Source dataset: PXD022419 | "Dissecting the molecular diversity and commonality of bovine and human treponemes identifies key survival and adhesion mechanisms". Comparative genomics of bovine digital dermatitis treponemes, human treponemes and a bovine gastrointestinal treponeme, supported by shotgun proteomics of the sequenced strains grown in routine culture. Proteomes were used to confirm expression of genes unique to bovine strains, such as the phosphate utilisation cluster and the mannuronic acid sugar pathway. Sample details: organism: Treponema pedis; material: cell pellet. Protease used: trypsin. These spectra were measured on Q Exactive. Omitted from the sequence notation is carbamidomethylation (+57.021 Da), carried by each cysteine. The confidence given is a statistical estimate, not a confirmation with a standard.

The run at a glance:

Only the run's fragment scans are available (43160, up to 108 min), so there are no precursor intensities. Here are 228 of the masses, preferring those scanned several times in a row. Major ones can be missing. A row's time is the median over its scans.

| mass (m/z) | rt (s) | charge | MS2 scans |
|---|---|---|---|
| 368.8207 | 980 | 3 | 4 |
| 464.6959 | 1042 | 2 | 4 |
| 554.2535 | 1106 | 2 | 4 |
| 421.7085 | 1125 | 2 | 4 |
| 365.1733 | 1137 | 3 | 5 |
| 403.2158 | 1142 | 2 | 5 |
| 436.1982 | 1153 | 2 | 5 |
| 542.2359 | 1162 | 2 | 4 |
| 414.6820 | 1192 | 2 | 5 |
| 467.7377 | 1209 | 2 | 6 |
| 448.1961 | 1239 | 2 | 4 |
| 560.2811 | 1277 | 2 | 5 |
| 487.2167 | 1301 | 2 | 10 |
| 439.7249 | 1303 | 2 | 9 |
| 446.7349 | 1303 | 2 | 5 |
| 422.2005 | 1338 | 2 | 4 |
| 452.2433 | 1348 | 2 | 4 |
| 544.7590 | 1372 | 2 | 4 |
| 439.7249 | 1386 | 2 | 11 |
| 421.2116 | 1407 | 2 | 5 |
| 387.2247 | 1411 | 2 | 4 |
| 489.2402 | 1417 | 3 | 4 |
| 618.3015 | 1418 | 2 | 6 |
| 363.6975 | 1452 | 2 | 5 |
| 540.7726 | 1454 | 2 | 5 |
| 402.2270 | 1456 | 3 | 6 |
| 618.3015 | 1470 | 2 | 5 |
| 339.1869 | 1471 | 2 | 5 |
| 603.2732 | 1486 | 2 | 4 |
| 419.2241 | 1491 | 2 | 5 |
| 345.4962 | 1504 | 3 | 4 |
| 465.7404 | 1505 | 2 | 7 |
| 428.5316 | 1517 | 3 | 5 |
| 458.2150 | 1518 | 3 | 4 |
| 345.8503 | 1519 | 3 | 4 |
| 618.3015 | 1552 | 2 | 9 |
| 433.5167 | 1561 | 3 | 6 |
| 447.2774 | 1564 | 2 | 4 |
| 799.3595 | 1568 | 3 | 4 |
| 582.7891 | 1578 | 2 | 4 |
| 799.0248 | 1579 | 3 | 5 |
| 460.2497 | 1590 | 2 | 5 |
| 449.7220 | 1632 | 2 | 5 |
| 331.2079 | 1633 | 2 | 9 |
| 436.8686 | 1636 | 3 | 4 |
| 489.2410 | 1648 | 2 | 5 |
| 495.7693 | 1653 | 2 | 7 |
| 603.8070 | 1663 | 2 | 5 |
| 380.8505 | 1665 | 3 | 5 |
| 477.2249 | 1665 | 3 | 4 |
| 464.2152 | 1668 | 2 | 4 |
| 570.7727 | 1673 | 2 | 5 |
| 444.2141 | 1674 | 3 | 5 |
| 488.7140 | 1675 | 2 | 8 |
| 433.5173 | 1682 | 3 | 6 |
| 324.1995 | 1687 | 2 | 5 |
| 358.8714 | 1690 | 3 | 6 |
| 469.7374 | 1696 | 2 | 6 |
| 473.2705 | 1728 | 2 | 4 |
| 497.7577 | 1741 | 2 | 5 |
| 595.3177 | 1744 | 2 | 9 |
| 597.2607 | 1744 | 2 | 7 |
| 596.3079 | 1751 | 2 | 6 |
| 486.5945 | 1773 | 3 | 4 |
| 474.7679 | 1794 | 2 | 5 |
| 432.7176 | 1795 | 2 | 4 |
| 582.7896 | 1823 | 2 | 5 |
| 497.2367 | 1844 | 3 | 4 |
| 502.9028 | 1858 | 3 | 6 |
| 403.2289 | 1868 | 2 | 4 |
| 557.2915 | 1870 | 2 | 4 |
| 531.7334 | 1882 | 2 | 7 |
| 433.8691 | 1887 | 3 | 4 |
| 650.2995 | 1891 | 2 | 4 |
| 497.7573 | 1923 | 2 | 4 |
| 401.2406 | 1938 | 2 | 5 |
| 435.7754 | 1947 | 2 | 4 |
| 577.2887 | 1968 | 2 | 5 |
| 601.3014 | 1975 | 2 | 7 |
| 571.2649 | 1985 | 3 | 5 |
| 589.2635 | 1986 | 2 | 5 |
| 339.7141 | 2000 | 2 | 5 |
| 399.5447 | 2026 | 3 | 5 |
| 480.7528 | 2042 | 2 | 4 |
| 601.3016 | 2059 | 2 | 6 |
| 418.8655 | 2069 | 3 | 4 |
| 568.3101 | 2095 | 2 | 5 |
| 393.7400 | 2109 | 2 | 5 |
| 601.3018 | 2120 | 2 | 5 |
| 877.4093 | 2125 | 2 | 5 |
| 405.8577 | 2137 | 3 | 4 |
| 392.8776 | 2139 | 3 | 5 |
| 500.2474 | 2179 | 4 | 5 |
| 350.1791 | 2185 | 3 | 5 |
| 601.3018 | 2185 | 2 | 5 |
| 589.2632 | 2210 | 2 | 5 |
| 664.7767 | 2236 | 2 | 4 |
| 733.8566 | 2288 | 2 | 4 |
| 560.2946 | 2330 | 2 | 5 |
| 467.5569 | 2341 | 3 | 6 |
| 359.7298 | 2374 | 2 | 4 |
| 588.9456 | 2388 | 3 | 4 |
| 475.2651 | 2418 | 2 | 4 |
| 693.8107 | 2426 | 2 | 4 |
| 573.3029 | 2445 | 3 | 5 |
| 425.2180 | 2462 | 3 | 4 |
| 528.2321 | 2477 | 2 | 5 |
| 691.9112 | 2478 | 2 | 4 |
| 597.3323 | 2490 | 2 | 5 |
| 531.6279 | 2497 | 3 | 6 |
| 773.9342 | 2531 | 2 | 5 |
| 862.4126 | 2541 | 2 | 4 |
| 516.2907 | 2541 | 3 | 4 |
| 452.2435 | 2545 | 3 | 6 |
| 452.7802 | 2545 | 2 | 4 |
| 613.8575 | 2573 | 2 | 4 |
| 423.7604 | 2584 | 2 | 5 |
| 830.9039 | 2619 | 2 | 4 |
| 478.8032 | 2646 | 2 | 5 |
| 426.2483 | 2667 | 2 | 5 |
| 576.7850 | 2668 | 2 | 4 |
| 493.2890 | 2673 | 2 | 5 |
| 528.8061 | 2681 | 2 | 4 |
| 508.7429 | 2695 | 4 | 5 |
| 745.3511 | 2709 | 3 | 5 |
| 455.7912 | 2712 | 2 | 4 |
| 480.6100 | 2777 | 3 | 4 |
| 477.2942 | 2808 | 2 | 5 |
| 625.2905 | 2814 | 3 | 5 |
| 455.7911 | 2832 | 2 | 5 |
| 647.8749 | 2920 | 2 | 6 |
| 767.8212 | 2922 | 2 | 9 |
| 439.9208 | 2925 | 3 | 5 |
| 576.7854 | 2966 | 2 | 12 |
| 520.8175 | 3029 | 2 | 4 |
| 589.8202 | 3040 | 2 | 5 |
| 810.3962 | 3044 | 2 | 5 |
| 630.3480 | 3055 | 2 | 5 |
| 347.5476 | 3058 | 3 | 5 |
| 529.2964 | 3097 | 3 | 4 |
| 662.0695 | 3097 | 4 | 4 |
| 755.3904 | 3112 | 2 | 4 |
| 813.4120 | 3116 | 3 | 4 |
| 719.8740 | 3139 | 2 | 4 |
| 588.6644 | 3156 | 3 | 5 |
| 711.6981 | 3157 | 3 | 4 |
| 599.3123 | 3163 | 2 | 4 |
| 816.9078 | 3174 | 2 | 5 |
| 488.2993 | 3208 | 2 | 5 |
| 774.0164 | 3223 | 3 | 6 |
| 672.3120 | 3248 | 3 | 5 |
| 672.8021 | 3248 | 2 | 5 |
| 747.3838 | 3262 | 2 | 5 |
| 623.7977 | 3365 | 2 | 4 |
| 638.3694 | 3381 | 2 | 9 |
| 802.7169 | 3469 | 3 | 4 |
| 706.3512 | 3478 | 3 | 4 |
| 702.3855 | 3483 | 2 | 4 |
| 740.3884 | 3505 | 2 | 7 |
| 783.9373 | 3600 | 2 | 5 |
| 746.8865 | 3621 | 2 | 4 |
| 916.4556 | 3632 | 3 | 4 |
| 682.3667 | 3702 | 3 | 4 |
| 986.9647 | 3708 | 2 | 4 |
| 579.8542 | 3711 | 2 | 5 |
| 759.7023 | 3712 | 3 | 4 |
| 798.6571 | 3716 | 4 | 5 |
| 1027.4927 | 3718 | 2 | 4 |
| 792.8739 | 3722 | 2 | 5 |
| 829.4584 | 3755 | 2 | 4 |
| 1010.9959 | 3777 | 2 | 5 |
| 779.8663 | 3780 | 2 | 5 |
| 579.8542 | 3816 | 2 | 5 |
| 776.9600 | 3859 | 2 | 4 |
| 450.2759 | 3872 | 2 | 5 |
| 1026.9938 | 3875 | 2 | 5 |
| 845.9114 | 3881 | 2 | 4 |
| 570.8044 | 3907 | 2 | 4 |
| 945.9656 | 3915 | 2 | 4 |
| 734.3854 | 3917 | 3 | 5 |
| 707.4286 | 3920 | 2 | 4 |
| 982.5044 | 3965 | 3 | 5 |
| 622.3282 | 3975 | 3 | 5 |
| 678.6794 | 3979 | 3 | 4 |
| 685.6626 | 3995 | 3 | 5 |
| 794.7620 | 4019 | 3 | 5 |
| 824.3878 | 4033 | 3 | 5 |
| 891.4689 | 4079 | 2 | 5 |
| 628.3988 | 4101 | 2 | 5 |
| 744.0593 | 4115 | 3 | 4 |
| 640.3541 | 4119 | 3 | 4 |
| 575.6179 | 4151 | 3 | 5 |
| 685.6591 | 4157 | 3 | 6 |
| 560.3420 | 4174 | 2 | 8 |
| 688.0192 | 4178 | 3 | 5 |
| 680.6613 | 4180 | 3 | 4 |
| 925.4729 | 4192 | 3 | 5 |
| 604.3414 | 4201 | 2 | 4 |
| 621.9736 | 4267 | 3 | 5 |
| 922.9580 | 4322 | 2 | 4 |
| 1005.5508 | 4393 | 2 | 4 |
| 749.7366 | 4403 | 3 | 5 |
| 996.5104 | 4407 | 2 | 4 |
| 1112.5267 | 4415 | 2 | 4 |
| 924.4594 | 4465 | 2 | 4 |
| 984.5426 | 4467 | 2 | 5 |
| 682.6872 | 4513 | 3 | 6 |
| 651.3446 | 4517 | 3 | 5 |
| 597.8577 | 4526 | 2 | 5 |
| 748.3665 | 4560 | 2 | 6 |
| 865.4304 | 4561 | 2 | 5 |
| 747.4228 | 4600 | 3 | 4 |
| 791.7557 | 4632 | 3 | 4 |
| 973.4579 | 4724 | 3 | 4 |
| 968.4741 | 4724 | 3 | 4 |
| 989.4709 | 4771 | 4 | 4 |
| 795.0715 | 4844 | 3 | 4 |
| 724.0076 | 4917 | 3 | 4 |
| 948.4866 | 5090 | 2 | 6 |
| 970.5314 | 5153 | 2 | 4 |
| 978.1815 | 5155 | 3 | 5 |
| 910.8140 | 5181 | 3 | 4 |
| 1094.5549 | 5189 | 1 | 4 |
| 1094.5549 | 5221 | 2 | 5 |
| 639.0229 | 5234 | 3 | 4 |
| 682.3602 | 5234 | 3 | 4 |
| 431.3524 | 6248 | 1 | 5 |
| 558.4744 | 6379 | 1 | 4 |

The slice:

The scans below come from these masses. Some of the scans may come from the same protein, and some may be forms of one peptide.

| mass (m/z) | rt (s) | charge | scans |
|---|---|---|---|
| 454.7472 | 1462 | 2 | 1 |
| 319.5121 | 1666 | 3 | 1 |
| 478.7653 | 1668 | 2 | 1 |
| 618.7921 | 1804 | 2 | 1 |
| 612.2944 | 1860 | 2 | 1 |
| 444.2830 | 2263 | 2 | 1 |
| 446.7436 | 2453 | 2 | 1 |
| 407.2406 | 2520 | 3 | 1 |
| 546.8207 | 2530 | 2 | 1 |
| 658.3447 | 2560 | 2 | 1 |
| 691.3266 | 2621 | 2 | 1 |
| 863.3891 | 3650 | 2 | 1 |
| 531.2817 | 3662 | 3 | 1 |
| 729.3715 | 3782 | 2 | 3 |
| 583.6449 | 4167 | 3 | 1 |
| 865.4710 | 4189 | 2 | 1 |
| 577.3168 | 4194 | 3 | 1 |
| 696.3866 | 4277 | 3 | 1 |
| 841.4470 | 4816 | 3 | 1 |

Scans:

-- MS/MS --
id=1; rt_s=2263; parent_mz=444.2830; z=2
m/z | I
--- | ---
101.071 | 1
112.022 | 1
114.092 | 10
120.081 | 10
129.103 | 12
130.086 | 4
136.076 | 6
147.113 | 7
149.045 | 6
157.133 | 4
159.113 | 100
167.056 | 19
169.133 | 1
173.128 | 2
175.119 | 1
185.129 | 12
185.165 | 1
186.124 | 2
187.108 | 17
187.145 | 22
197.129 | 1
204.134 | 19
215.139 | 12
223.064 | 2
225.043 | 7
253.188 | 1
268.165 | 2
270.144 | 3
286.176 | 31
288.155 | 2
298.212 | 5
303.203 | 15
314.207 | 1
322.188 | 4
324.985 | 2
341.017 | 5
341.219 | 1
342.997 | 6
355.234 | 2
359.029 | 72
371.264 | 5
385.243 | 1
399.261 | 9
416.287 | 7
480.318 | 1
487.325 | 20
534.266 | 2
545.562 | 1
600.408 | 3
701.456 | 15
Fragment annotation: 129.103 [y_1-18] | 130.086 [y_1-17] | 147.113 [y_1] | 157.133 [int(IA-28)] | 159.113 [a_2] | 185.129 [int(IA)] | 186.124 [y_2-18] | 187.108 [b_2] | 187.145 [int(TI-28)] | 197.129 [int(TI-18)] | 204.134 [y_2] | 215.139 [int(TI)] | 270.144 [b_3-18] | 286.176 [y_3-17] | 288.155 [b_3] | 298.212 [int(IAL)] | 303.203 [y_3] | 314.207 [int(VTI)] | 341.219 [int(ALVG)] | 385.243 [int(VTIA)] | 399.261 [y_4-17] | 416.287 [y_4] | 487.325 [y_5] | 600.408 [y_6] | 701.456 [y_7]
Leading candidate: SVTIALVGK
Estimated confidence: 0.99
Also possible: nothing close

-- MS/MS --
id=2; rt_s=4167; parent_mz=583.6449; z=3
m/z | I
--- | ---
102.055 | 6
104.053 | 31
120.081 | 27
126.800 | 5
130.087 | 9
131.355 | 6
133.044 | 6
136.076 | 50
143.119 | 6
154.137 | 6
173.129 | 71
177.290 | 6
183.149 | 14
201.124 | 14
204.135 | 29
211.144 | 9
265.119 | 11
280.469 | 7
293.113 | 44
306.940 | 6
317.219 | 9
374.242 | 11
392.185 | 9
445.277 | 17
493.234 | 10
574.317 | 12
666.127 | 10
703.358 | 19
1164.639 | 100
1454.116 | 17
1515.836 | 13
Fragment annotation: 102.055 [imm E] | 104.053 [imm M] | 130.087 [y_1-17] | 136.076 [imm Y] | 173.129 [a_2] | 183.149 [int(PL-28)] | 201.124 [b_2] | 204.135 [y_2] | 211.144 [int(PL)] | 265.119 [int(YE-28)] | 293.113 [int(YE)] | 317.219 [y_3] | 374.242 [y_4] | 392.185 [int(YEV)] | 445.277 [y_5] | 493.234 [b_4] | 574.317 [y_6] | 703.358 [y_7]
Leading candidate: SIYEVPLMLEEAGLGK
Estimated confidence: 0.99
Also possible: nothing close

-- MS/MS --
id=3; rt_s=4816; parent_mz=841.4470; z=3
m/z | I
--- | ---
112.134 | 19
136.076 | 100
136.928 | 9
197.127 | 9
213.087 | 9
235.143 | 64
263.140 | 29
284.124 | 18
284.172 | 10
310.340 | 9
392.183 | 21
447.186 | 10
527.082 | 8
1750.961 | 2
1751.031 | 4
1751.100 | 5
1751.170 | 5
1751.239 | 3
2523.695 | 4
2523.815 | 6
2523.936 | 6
Fragment annotation: 136.076 [imm Y] | 213.087 [int(PD)] | 235.143 [a_2] | 263.140 [b_2] | 284.124 [int(PDA)] | 284.172 [y_2] | 392.183 [b_3] | 447.186 [int(PDAY)]
Leading candidate: YVELPDAYLSVVEALTAAGIYHK
Estimated confidence: 0.60
Also possible: nothing close

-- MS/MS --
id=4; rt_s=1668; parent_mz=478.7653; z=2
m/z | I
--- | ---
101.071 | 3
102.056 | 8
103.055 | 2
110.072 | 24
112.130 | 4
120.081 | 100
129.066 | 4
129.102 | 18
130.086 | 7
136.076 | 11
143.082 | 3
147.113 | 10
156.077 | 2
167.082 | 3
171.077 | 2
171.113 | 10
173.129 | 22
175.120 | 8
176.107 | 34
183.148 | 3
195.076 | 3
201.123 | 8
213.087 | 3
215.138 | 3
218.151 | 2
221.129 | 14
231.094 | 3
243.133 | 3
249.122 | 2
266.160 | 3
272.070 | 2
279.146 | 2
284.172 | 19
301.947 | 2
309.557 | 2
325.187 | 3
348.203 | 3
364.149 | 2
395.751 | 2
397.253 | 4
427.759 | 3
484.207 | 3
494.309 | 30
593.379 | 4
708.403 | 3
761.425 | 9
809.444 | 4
Fragment annotation: 110.072 [imm H] | 120.081 [imm F] | 129.102 [y_1-18] | 130.086 [y_1-17] | 147.113 [y_1] | 221.129 [a_2] | 249.122 [b_2] | 266.160 [y_2-18] | 284.172 [y_2] | 348.203 [int(PLH)] | 364.149 [b_3] | 397.253 [y_3] | 494.309 [y_4] | 593.379 [y_5] | 708.403 [y_6] | 809.444 [y_7]
Leading candidate: FTDVPLHK
Estimated confidence: 0.99
Also possible: nothing close

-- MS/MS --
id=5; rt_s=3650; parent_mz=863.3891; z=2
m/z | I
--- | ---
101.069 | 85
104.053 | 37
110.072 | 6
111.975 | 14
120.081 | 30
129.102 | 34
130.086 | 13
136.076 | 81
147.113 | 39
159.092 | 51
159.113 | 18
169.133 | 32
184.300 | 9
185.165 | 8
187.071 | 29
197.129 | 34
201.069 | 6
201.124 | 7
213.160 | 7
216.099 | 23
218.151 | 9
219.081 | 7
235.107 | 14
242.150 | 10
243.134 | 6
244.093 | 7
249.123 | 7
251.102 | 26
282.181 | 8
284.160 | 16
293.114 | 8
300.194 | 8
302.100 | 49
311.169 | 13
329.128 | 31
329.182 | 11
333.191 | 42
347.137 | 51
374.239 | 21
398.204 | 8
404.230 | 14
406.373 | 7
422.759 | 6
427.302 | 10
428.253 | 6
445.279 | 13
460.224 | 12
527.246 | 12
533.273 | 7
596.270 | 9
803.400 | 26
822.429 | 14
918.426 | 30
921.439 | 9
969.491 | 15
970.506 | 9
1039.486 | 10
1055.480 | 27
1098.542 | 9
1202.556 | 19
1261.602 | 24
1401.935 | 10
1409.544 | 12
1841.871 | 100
Fragment annotation: 120.081 [imm F] | 129.102 [y_1-18] | 130.086 [y_1-17] | 136.076 [imm Y] | 147.113 [y_1] | 187.071 [b_2] | 201.124 [y_2-17] | 218.151 [y_2] | 300.194 [y_3-17] | 302.100 [b_3] | 329.182 [y_7-18^2+] | 374.239 [y_4] | 428.253 [y_5-17] | 445.279 [y_5] | 822.429 [y_8] | 969.491 [y_9] | 1098.542 [y_10] | 1261.602 [y_11] | 1409.544 [b_12]
Leading candidate: ADDYYEFFTEAGVAK
Estimated confidence: 0.99
Also possible: nothing close

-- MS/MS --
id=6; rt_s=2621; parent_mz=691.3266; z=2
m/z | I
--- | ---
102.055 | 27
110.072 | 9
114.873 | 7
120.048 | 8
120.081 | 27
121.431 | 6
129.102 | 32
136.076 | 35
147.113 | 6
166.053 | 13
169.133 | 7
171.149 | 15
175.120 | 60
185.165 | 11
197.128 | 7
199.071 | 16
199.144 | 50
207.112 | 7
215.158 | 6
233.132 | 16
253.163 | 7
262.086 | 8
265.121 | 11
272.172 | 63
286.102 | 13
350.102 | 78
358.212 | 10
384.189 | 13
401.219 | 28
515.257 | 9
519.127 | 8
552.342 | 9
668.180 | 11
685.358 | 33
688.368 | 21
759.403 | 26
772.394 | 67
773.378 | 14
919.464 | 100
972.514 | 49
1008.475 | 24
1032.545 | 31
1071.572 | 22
Fragment annotation: 102.055 [imm E] | 120.081 [imm F] | 175.120 [y_1] | 286.102 [b_3-64] | 350.102 [b_3] | 384.189 [y_3-17] | 401.219 [y_3] | 515.257 [y_4] | 685.358 [y_6] | 772.394 [y_7] | 919.464 [y_8] | 1032.545 [y_9]
Leading candidate: SDM(+15.99)IFSGINPER
Estimated confidence: 0.99
Also possible: nothing close

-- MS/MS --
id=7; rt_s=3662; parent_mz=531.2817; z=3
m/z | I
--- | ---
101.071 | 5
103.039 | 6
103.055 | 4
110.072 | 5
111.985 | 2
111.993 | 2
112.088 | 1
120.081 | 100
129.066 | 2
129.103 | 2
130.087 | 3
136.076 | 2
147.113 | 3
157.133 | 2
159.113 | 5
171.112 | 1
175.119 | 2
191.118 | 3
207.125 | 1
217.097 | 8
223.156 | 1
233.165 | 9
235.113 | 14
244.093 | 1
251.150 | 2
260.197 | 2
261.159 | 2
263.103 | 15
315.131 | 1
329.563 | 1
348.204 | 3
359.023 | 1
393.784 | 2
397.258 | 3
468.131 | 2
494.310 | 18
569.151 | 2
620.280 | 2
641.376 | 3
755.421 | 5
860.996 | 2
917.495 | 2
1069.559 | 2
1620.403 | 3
Fragment annotation: 101.071 [int(GA-28)] | 110.072 [imm H] | 120.081 [imm F] | 129.066 [int(GA)] | 129.103 [y_1-18] | 130.087 [y_1-17] | 147.113 [y_1] | 171.112 [int(LG)] | 223.156 [int(HI-28)] | 233.165 [int(FL-28)] | 251.150 [int(HI)] | 260.197 [y_2] | 261.159 [int(FL)] | 263.103 [b_2] | 348.204 [int(PHI)] | 397.258 [y_3] | 494.310 [y_4] | 641.376 [y_5] | 755.421 [y_6]
Leading candidate: FDFLGASVNFPHIK
Estimated confidence: 0.99
Also possible: nothing close

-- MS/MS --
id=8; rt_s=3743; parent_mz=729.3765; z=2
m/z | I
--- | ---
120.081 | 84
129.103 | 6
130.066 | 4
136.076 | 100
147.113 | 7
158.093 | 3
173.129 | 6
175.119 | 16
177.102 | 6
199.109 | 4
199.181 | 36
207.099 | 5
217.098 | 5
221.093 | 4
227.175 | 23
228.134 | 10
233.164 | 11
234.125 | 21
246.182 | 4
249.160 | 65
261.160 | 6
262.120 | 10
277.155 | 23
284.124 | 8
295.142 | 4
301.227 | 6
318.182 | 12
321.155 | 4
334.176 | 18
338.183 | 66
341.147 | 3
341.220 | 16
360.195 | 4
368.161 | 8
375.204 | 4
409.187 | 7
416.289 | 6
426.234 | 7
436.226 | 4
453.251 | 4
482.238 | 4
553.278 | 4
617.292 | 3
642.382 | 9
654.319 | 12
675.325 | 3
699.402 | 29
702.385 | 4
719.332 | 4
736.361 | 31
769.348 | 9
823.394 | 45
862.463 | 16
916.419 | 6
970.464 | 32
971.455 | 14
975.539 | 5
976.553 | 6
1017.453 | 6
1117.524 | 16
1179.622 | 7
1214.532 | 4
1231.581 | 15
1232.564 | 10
Fragment annotation: 120.081 [imm F] | 136.076 [imm Y] | 158.093 [y_1-17] | 175.119 [y_1] | 199.181 [a_2] | 227.175 [b_2] | 228.134 [int(LN)] | 234.125 [int(NF-28)] | 262.120 [int(NF)] | 295.142 [int(FF)] | 321.155 [y_2-17] | 338.183 [y_2] | 341.220 [b_3] | 375.204 [int(LNF)] | 409.187 [int(NFF)] | 719.332 [y_6-17] | 736.361 [y_6] | 823.394 [y_7] | 970.464 [y_8] | 1117.524 [y_9] | 1231.581 [y_10]
Leading candidate: LLNFFSPVSDYR
Estimated confidence: 0.99
Also possible: nothing close
Probably mixed in: LYGFLYGPEGLVK/2 at m/z 728.40, with 147.113 [y_1] | 246.182 [y_2] | 277.155 [b_2] | 334.176 [b_3] | 416.289 [y_4] | 642.382 [y_6] | 699.402 [y_7] | 862.463 [y_8]

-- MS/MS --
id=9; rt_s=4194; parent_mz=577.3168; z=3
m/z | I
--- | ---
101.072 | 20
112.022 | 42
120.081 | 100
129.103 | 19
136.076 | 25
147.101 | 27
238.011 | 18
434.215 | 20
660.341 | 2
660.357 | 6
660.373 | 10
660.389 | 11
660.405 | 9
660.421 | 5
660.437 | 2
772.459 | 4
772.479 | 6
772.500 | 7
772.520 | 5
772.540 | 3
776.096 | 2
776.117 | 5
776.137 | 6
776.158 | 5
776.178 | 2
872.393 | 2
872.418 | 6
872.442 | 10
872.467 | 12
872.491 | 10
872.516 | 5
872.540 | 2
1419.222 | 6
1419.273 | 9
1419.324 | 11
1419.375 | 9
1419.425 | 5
Fragment annotation: 101.072 [imm Q] | 120.081 [imm F] | 434.215 [y_3] | 660.389 [y_5] | 872.467 [y_7]
Leading candidate: ELLGFGIQPDILVCR
Estimated confidence: 0.60
Also possible: nothing close

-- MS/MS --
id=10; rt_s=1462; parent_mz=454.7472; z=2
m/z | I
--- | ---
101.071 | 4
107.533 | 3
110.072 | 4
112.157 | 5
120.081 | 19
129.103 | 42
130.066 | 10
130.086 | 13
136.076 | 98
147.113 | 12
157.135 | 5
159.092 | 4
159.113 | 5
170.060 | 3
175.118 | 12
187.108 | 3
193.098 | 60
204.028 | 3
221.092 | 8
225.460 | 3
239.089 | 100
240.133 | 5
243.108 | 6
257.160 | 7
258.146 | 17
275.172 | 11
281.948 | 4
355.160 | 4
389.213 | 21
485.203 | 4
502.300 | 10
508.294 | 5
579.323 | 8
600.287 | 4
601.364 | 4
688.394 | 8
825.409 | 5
Fragment annotation: 101.071 [imm Q] | 129.103 [y_1-18] | 130.086 [y_1-17] | 136.076 [imm Y] | 147.113 [y_1] | 159.113 [int(SV-28)] | 187.108 [int(SV)] | 193.098 [a_2] | 221.092 [b_2] | 243.108 [int(NQ)] | 257.160 [y_2-18] | 258.146 [y_2-17] | 275.172 [y_2] | 389.213 [y_3] | 502.300 [y_4] | 601.364 [y_5] | 688.394 [y_6]
Leading candidate: GYSVINQK
Estimated confidence: 0.99
Also possible: nothing close

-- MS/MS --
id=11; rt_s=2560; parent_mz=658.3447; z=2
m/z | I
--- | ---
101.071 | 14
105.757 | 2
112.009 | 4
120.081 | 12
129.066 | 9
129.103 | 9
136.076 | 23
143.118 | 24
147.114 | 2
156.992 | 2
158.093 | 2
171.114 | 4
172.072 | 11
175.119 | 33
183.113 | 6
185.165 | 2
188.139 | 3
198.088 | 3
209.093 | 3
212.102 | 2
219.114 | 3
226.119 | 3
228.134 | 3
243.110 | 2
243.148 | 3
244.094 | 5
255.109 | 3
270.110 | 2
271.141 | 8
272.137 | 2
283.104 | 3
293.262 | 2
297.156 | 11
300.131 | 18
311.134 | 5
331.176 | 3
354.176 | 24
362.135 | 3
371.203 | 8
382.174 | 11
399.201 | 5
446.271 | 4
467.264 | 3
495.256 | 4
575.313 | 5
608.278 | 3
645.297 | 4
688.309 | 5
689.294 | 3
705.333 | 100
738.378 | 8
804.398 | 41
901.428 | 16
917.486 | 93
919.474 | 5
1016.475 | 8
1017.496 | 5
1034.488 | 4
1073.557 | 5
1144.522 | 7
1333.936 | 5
Fragment annotation: 101.071 [a_2] | 120.081 [imm F] | 129.066 [b_2] | 158.093 [y_1-17] | 172.072 [int(NG)] | 175.119 [y_1] | 212.102 [int(PGG)] | 243.110 [b_3] | 271.141 [int(NGV)] | 272.137 [y_2-18] | 283.104 [b_4-17] | 300.131 [b_4] | 371.203 [a_5] | 382.174 [b_5-17] | 399.201 [b_5] | 495.256 [b_6-17] | 608.278 [y_6] | 688.309 [y_7-17] | 705.333 [y_7] | 804.398 [y_8] | 917.486 [y_9]
Leading candidate: GANGVIVPGGFGDR
Estimated confidence: 0.99
Also possible: nothing close
Probably mixed in: AVQDYYESLAR/2 at m/z 657.82, with 171.114 [b_2] | 446.271 [y_4] | 575.313 [y_5] | 738.378 [y_6] | 1016.475 [y_8] | 1144.522 [y_9]

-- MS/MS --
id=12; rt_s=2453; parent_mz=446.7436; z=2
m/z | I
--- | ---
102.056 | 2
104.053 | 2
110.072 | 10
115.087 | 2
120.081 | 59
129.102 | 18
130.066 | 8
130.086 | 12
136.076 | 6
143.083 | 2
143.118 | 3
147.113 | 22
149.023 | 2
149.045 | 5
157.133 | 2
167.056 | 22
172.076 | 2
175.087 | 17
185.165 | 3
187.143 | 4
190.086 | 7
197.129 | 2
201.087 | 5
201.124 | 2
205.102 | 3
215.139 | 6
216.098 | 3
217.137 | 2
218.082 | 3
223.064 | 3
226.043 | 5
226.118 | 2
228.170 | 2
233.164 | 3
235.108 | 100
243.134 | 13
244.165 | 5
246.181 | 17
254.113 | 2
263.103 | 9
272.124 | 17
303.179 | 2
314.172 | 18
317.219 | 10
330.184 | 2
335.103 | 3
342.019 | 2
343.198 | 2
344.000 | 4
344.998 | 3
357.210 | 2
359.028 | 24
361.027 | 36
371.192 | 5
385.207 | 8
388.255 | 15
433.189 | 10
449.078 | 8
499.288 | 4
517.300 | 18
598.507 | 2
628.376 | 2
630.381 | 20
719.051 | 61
Fragment annotation: 102.056 [imm E] | 115.087 [int(AA-28)] | 120.081 [imm F] | 129.102 [y_1-18] | 130.086 [y_1-17] | 143.083 [int(AA)] | 147.113 [y_1] | 201.087 [int(EA)] | 215.139 [int(IE-28)] | 228.170 [y_2-18] | 235.108 [a_2] | 243.134 [int(IE)] | 246.181 [y_2] | 254.113 [int(EAA-18)] | 263.103 [b_2] | 272.124 [int(EAA)] | 314.172 [int(IEA)] | 317.219 [y_3] | 371.192 [int(EAAV)] | 385.207 [int(IEAA)] | 388.255 [y_4] | 499.288 [y_5-18] | 517.300 [y_5] | 630.381 [y_6]
Leading candidate: DFIEAAVK
Estimated confidence: 0.99
Also possible: nothing close

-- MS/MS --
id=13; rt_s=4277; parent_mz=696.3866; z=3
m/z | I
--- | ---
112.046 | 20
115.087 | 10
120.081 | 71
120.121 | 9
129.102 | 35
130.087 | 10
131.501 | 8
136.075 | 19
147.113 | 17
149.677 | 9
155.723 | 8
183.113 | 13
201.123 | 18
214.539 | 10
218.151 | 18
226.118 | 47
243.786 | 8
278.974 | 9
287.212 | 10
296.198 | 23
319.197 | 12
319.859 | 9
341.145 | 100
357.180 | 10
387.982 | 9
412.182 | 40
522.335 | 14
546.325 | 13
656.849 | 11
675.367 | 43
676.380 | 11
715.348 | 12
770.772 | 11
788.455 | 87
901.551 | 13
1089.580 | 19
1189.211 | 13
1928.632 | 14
Fragment annotation: 120.081 [imm F] | 129.102 [y_1-18] | 130.087 [y_1-17] | 147.113 [y_1] | 183.113 [b_2-18] | 201.123 [b_2] | 218.151 [y_2] | 226.118 [int(PQ)] | 296.198 [b_3-18] | 319.197 [y_3] | 341.145 [int(PQD)] | 412.182 [int(PQDA)] | 546.325 [y_5] | 675.367 [y_6] | 788.455 [y_7]
Leading candidate: LSLFSNIPQDAIIENLTAK
Estimated confidence: 0.99
Also possible: nothing close

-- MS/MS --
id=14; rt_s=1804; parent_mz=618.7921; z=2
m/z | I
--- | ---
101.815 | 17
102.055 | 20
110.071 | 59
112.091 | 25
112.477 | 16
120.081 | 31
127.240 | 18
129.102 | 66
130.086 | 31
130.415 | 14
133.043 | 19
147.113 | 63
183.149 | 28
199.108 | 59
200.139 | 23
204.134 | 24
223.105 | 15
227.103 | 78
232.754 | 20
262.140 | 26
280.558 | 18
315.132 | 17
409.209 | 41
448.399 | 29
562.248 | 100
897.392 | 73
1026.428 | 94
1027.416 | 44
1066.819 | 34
Fragment annotation: 102.055 [imm E] | 120.081 [imm F] | 129.102 [y_1-18] | 130.086 [y_1-17] | 147.113 [y_1] | 183.149 [a_2] | 199.108 [int(PE-28)] | 227.103 [int(PE)] | 262.140 [y_2] | 315.132 [int(EAN)] | 409.209 [y_3] | 562.248 [y_10^2+] | 897.392 [y_8] | 1026.428 [y_9]
Leading candidate: LPEANSSEFDK
Estimated confidence: 0.99
Also possible: nothing close

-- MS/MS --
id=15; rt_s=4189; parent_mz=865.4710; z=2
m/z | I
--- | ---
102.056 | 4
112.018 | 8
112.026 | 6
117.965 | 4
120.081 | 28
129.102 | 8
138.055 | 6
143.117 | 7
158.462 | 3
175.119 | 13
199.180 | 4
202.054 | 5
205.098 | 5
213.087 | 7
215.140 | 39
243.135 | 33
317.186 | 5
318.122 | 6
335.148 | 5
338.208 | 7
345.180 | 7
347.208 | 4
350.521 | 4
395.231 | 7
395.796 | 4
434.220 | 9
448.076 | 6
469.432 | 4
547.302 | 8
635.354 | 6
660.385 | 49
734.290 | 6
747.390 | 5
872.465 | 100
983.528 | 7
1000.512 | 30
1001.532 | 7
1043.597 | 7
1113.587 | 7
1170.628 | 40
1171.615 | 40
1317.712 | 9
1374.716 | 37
Fragment annotation: 102.056 [a_1] | 120.081 [imm F] | 175.119 [y_1] | 205.098 [int(GF)] | 213.087 [int(PD)] | 215.140 [a_2] | 243.135 [b_2] | 318.122 [y_2-17] | 335.148 [y_2] | 338.208 [b_3-18] | 395.231 [b_4-18] | 434.220 [y_3] | 547.302 [y_4] | 660.385 [y_5] | 872.465 [y_7] | 1000.512 [y_8] | 1113.587 [y_9] | 1170.628 [y_10] | 1317.712 [y_11] | 1374.716 [y_12]
Leading candidate: ELLGFGIQPDILVCR
Estimated confidence: 0.99
Also possible: nothing close

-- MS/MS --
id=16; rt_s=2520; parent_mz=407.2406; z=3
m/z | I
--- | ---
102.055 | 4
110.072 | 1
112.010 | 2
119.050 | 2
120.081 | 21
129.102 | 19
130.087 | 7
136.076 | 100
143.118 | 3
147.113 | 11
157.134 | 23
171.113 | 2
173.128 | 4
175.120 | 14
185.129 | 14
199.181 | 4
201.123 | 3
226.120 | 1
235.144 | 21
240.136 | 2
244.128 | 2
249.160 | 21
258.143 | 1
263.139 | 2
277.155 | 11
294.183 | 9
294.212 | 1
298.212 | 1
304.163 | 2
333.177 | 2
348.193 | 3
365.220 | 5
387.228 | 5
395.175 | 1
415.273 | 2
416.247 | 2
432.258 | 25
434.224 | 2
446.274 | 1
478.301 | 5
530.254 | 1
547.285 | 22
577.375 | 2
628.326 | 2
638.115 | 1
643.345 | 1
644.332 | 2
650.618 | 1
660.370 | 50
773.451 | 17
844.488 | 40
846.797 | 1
Fragment annotation: 102.055 [imm E] | 136.076 [imm Y] | 157.134 [int(LA-28)] | 175.120 [y_1] | 185.129 [int(LA)] | 235.144 [a_2] | 244.128 [int(DK)] | 249.160 [int(YL-28)] | 263.139 [b_2] | 277.155 [int(YL)] | 298.212 [int(LAI)] | 304.163 [y_2] | 348.193 [int(YLA)] | 387.228 [y_6^2+] | 432.258 [y_3] | 530.254 [y_4-17] | 547.285 [y_4] | 643.345 [y_5-17] | 660.370 [y_5] | 773.451 [y_6] | 844.488 [y_7]
Leading candidate: VYLAILDKER
Estimated confidence: 0.99
Also possible: nothing close

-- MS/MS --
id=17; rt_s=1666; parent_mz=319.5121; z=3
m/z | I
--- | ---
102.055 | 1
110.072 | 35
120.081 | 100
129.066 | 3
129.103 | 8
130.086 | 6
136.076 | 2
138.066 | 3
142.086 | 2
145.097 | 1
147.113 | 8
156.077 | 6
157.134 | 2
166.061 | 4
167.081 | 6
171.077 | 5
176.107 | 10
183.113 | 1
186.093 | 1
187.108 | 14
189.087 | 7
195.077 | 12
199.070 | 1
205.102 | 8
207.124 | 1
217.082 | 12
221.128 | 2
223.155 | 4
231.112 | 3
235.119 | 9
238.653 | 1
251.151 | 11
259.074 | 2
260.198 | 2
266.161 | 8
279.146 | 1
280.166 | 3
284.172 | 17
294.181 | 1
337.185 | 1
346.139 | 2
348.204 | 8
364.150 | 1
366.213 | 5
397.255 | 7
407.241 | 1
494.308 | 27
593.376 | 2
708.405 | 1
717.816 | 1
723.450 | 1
The same neutral mass as scan 4, in a different charge state and at about the same time. Recurring here: that scan's b_3, y_1, y_2, y_3, y_4, y_5 and y_6.
Fragment annotation: 110.072 [imm H] | 120.081 [imm F] | 129.103 [y_1-18] | 130.086 [y_1-17] | 147.113 [y_1] | 189.087 [int(TD-28)] | 199.070 [int(TD-18)] | 217.082 [int(TD)] | 221.128 [a_2] | 223.155 [int(LH-28)] | 231.112 [b_2-18] | 251.151 [int(LH)] | 266.161 [y_2-18] | 284.172 [y_2] | 346.139 [b_3-18] | 348.204 [int(PLH)] | 364.150 [b_3] | 397.255 [y_3] | 494.308 [y_4] | 593.376 [y_5] | 708.405 [y_6]
Leading candidate: FTDVPLHK
Estimated confidence: 0.99
Also possible: nothing close

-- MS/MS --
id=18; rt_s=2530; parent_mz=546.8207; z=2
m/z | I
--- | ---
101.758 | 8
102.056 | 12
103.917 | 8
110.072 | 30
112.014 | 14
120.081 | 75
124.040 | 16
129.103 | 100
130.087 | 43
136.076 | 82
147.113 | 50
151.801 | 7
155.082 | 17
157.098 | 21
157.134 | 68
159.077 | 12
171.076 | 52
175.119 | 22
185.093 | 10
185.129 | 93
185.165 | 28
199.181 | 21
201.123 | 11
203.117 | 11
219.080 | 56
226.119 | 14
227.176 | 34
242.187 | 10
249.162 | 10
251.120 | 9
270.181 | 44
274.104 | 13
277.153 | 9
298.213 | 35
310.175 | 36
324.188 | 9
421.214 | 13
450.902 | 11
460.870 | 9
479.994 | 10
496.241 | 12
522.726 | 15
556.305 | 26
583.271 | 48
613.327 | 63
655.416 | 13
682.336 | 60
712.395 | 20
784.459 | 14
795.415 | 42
Fragment annotation: 102.056 [imm E] | 129.103 [y_1-18] | 130.087 [y_1-17] | 136.076 [imm Y] | 147.113 [y_1] | 157.134 [a_2] | 185.129 [b_2] | 199.181 [int(IL-28)] | 227.176 [int(IL)] | 274.104 [int(SGE)] | 298.213 [b_3] | 310.175 [y_2] | 421.214 [y_3-18] | 496.241 [y_4] | 583.271 [y_5] | 682.336 [y_6] | 795.415 [y_7]
Leading candidate: IAILVSGEYK
Estimated confidence: 0.99
Also possible: nothing close

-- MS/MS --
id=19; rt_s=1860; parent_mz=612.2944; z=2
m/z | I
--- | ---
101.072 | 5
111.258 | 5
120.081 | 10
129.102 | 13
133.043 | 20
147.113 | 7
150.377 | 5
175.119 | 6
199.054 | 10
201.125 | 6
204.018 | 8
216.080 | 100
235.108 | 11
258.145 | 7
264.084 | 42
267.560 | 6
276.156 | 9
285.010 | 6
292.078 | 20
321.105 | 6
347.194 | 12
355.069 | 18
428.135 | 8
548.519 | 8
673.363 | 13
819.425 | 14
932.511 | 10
Fragment annotation: 129.102 [y_1-18] | 133.043 [a_1] | 147.113 [y_1] | 258.145 [y_2-18] | 264.084 [a_2] | 276.156 [y_2] | 292.078 [b_2] | 347.194 [y_3] | 819.425 [y_8] | 932.511 [y_9]
Leading candidate: CMIASNSLAEK
Estimated confidence: 0.99
Also possible: nothing close

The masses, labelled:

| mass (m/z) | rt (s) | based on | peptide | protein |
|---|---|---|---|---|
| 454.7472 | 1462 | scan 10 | GYSVINQK | pyrG |
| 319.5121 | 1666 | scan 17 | FTDVPLHK | pyrG |
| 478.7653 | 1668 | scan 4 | FTDVPLHK | pyrG |
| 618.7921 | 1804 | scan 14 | LPEANSSEFDK | pyrG |
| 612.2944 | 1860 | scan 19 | CMIASNSLAEK | pyrG |
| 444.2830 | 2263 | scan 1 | SVTIALVGK | pyrG |
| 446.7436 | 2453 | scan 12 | DFIEAAVK | pyrG |
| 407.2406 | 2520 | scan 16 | VYLAILDKER | pyrG |
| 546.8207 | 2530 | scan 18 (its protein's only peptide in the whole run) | IAILVSGEYK | ATP-grasp domain-containing protein (S5ZW83) (rests on one peptide) |
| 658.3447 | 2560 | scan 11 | GANGVIVPGGFGDR | pyrG |
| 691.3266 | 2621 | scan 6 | SDM(+15.99)IFSGINPER | pyrG |
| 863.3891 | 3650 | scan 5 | ADDYYEFFTEAGVAK | DUF5723 domain-containing protein (S5ZZC8) |
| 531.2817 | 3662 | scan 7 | FDFLGASVNFPHIK | DUF5723 domain-containing protein (S5ZZC8) |
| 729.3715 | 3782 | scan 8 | LLNFFSPVSDYR | DUF5723 domain-containing protein (S5ZZC8) |
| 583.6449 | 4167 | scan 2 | SIYEVPLMLEEAGLGK | pyrG |
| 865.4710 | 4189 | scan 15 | ELLGFGIQPDILVCR | pyrG |
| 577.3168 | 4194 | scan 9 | ELLGFGIQPDILVCR (uncertain) | pyrG, if the peptide is right |
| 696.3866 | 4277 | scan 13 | LSLFSNIPQDAIIENLTAK | pyrG |
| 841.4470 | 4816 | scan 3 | YVELPDAYLSVVEALTAAGIYHK (uncertain) | pyrG, if the peptide is right |

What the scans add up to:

- Scans 1, 2, 4, 6, 10, 11, 12, 13, 14, 15, 16, 17 and 19: 12 peptides of CTP synthase (pyrG, S5ZJN6, Treponema pedis). These scans cover residues 46-53, 92-99, 108-117, 212-226, 239-273, 304-312, 360-373, 413-423, 452-462, 490-501 and 537-544 of its 550 residues. Scans 3 and 9 may belong here too.
- Scans 5, 7 and 8: 3 peptides of DUF5723 domain-containing protein (TPE_1097, S5ZZC8, Treponema pedis). These scans cover residues 77-88, 93-106 and 231-245 of its 384 residues.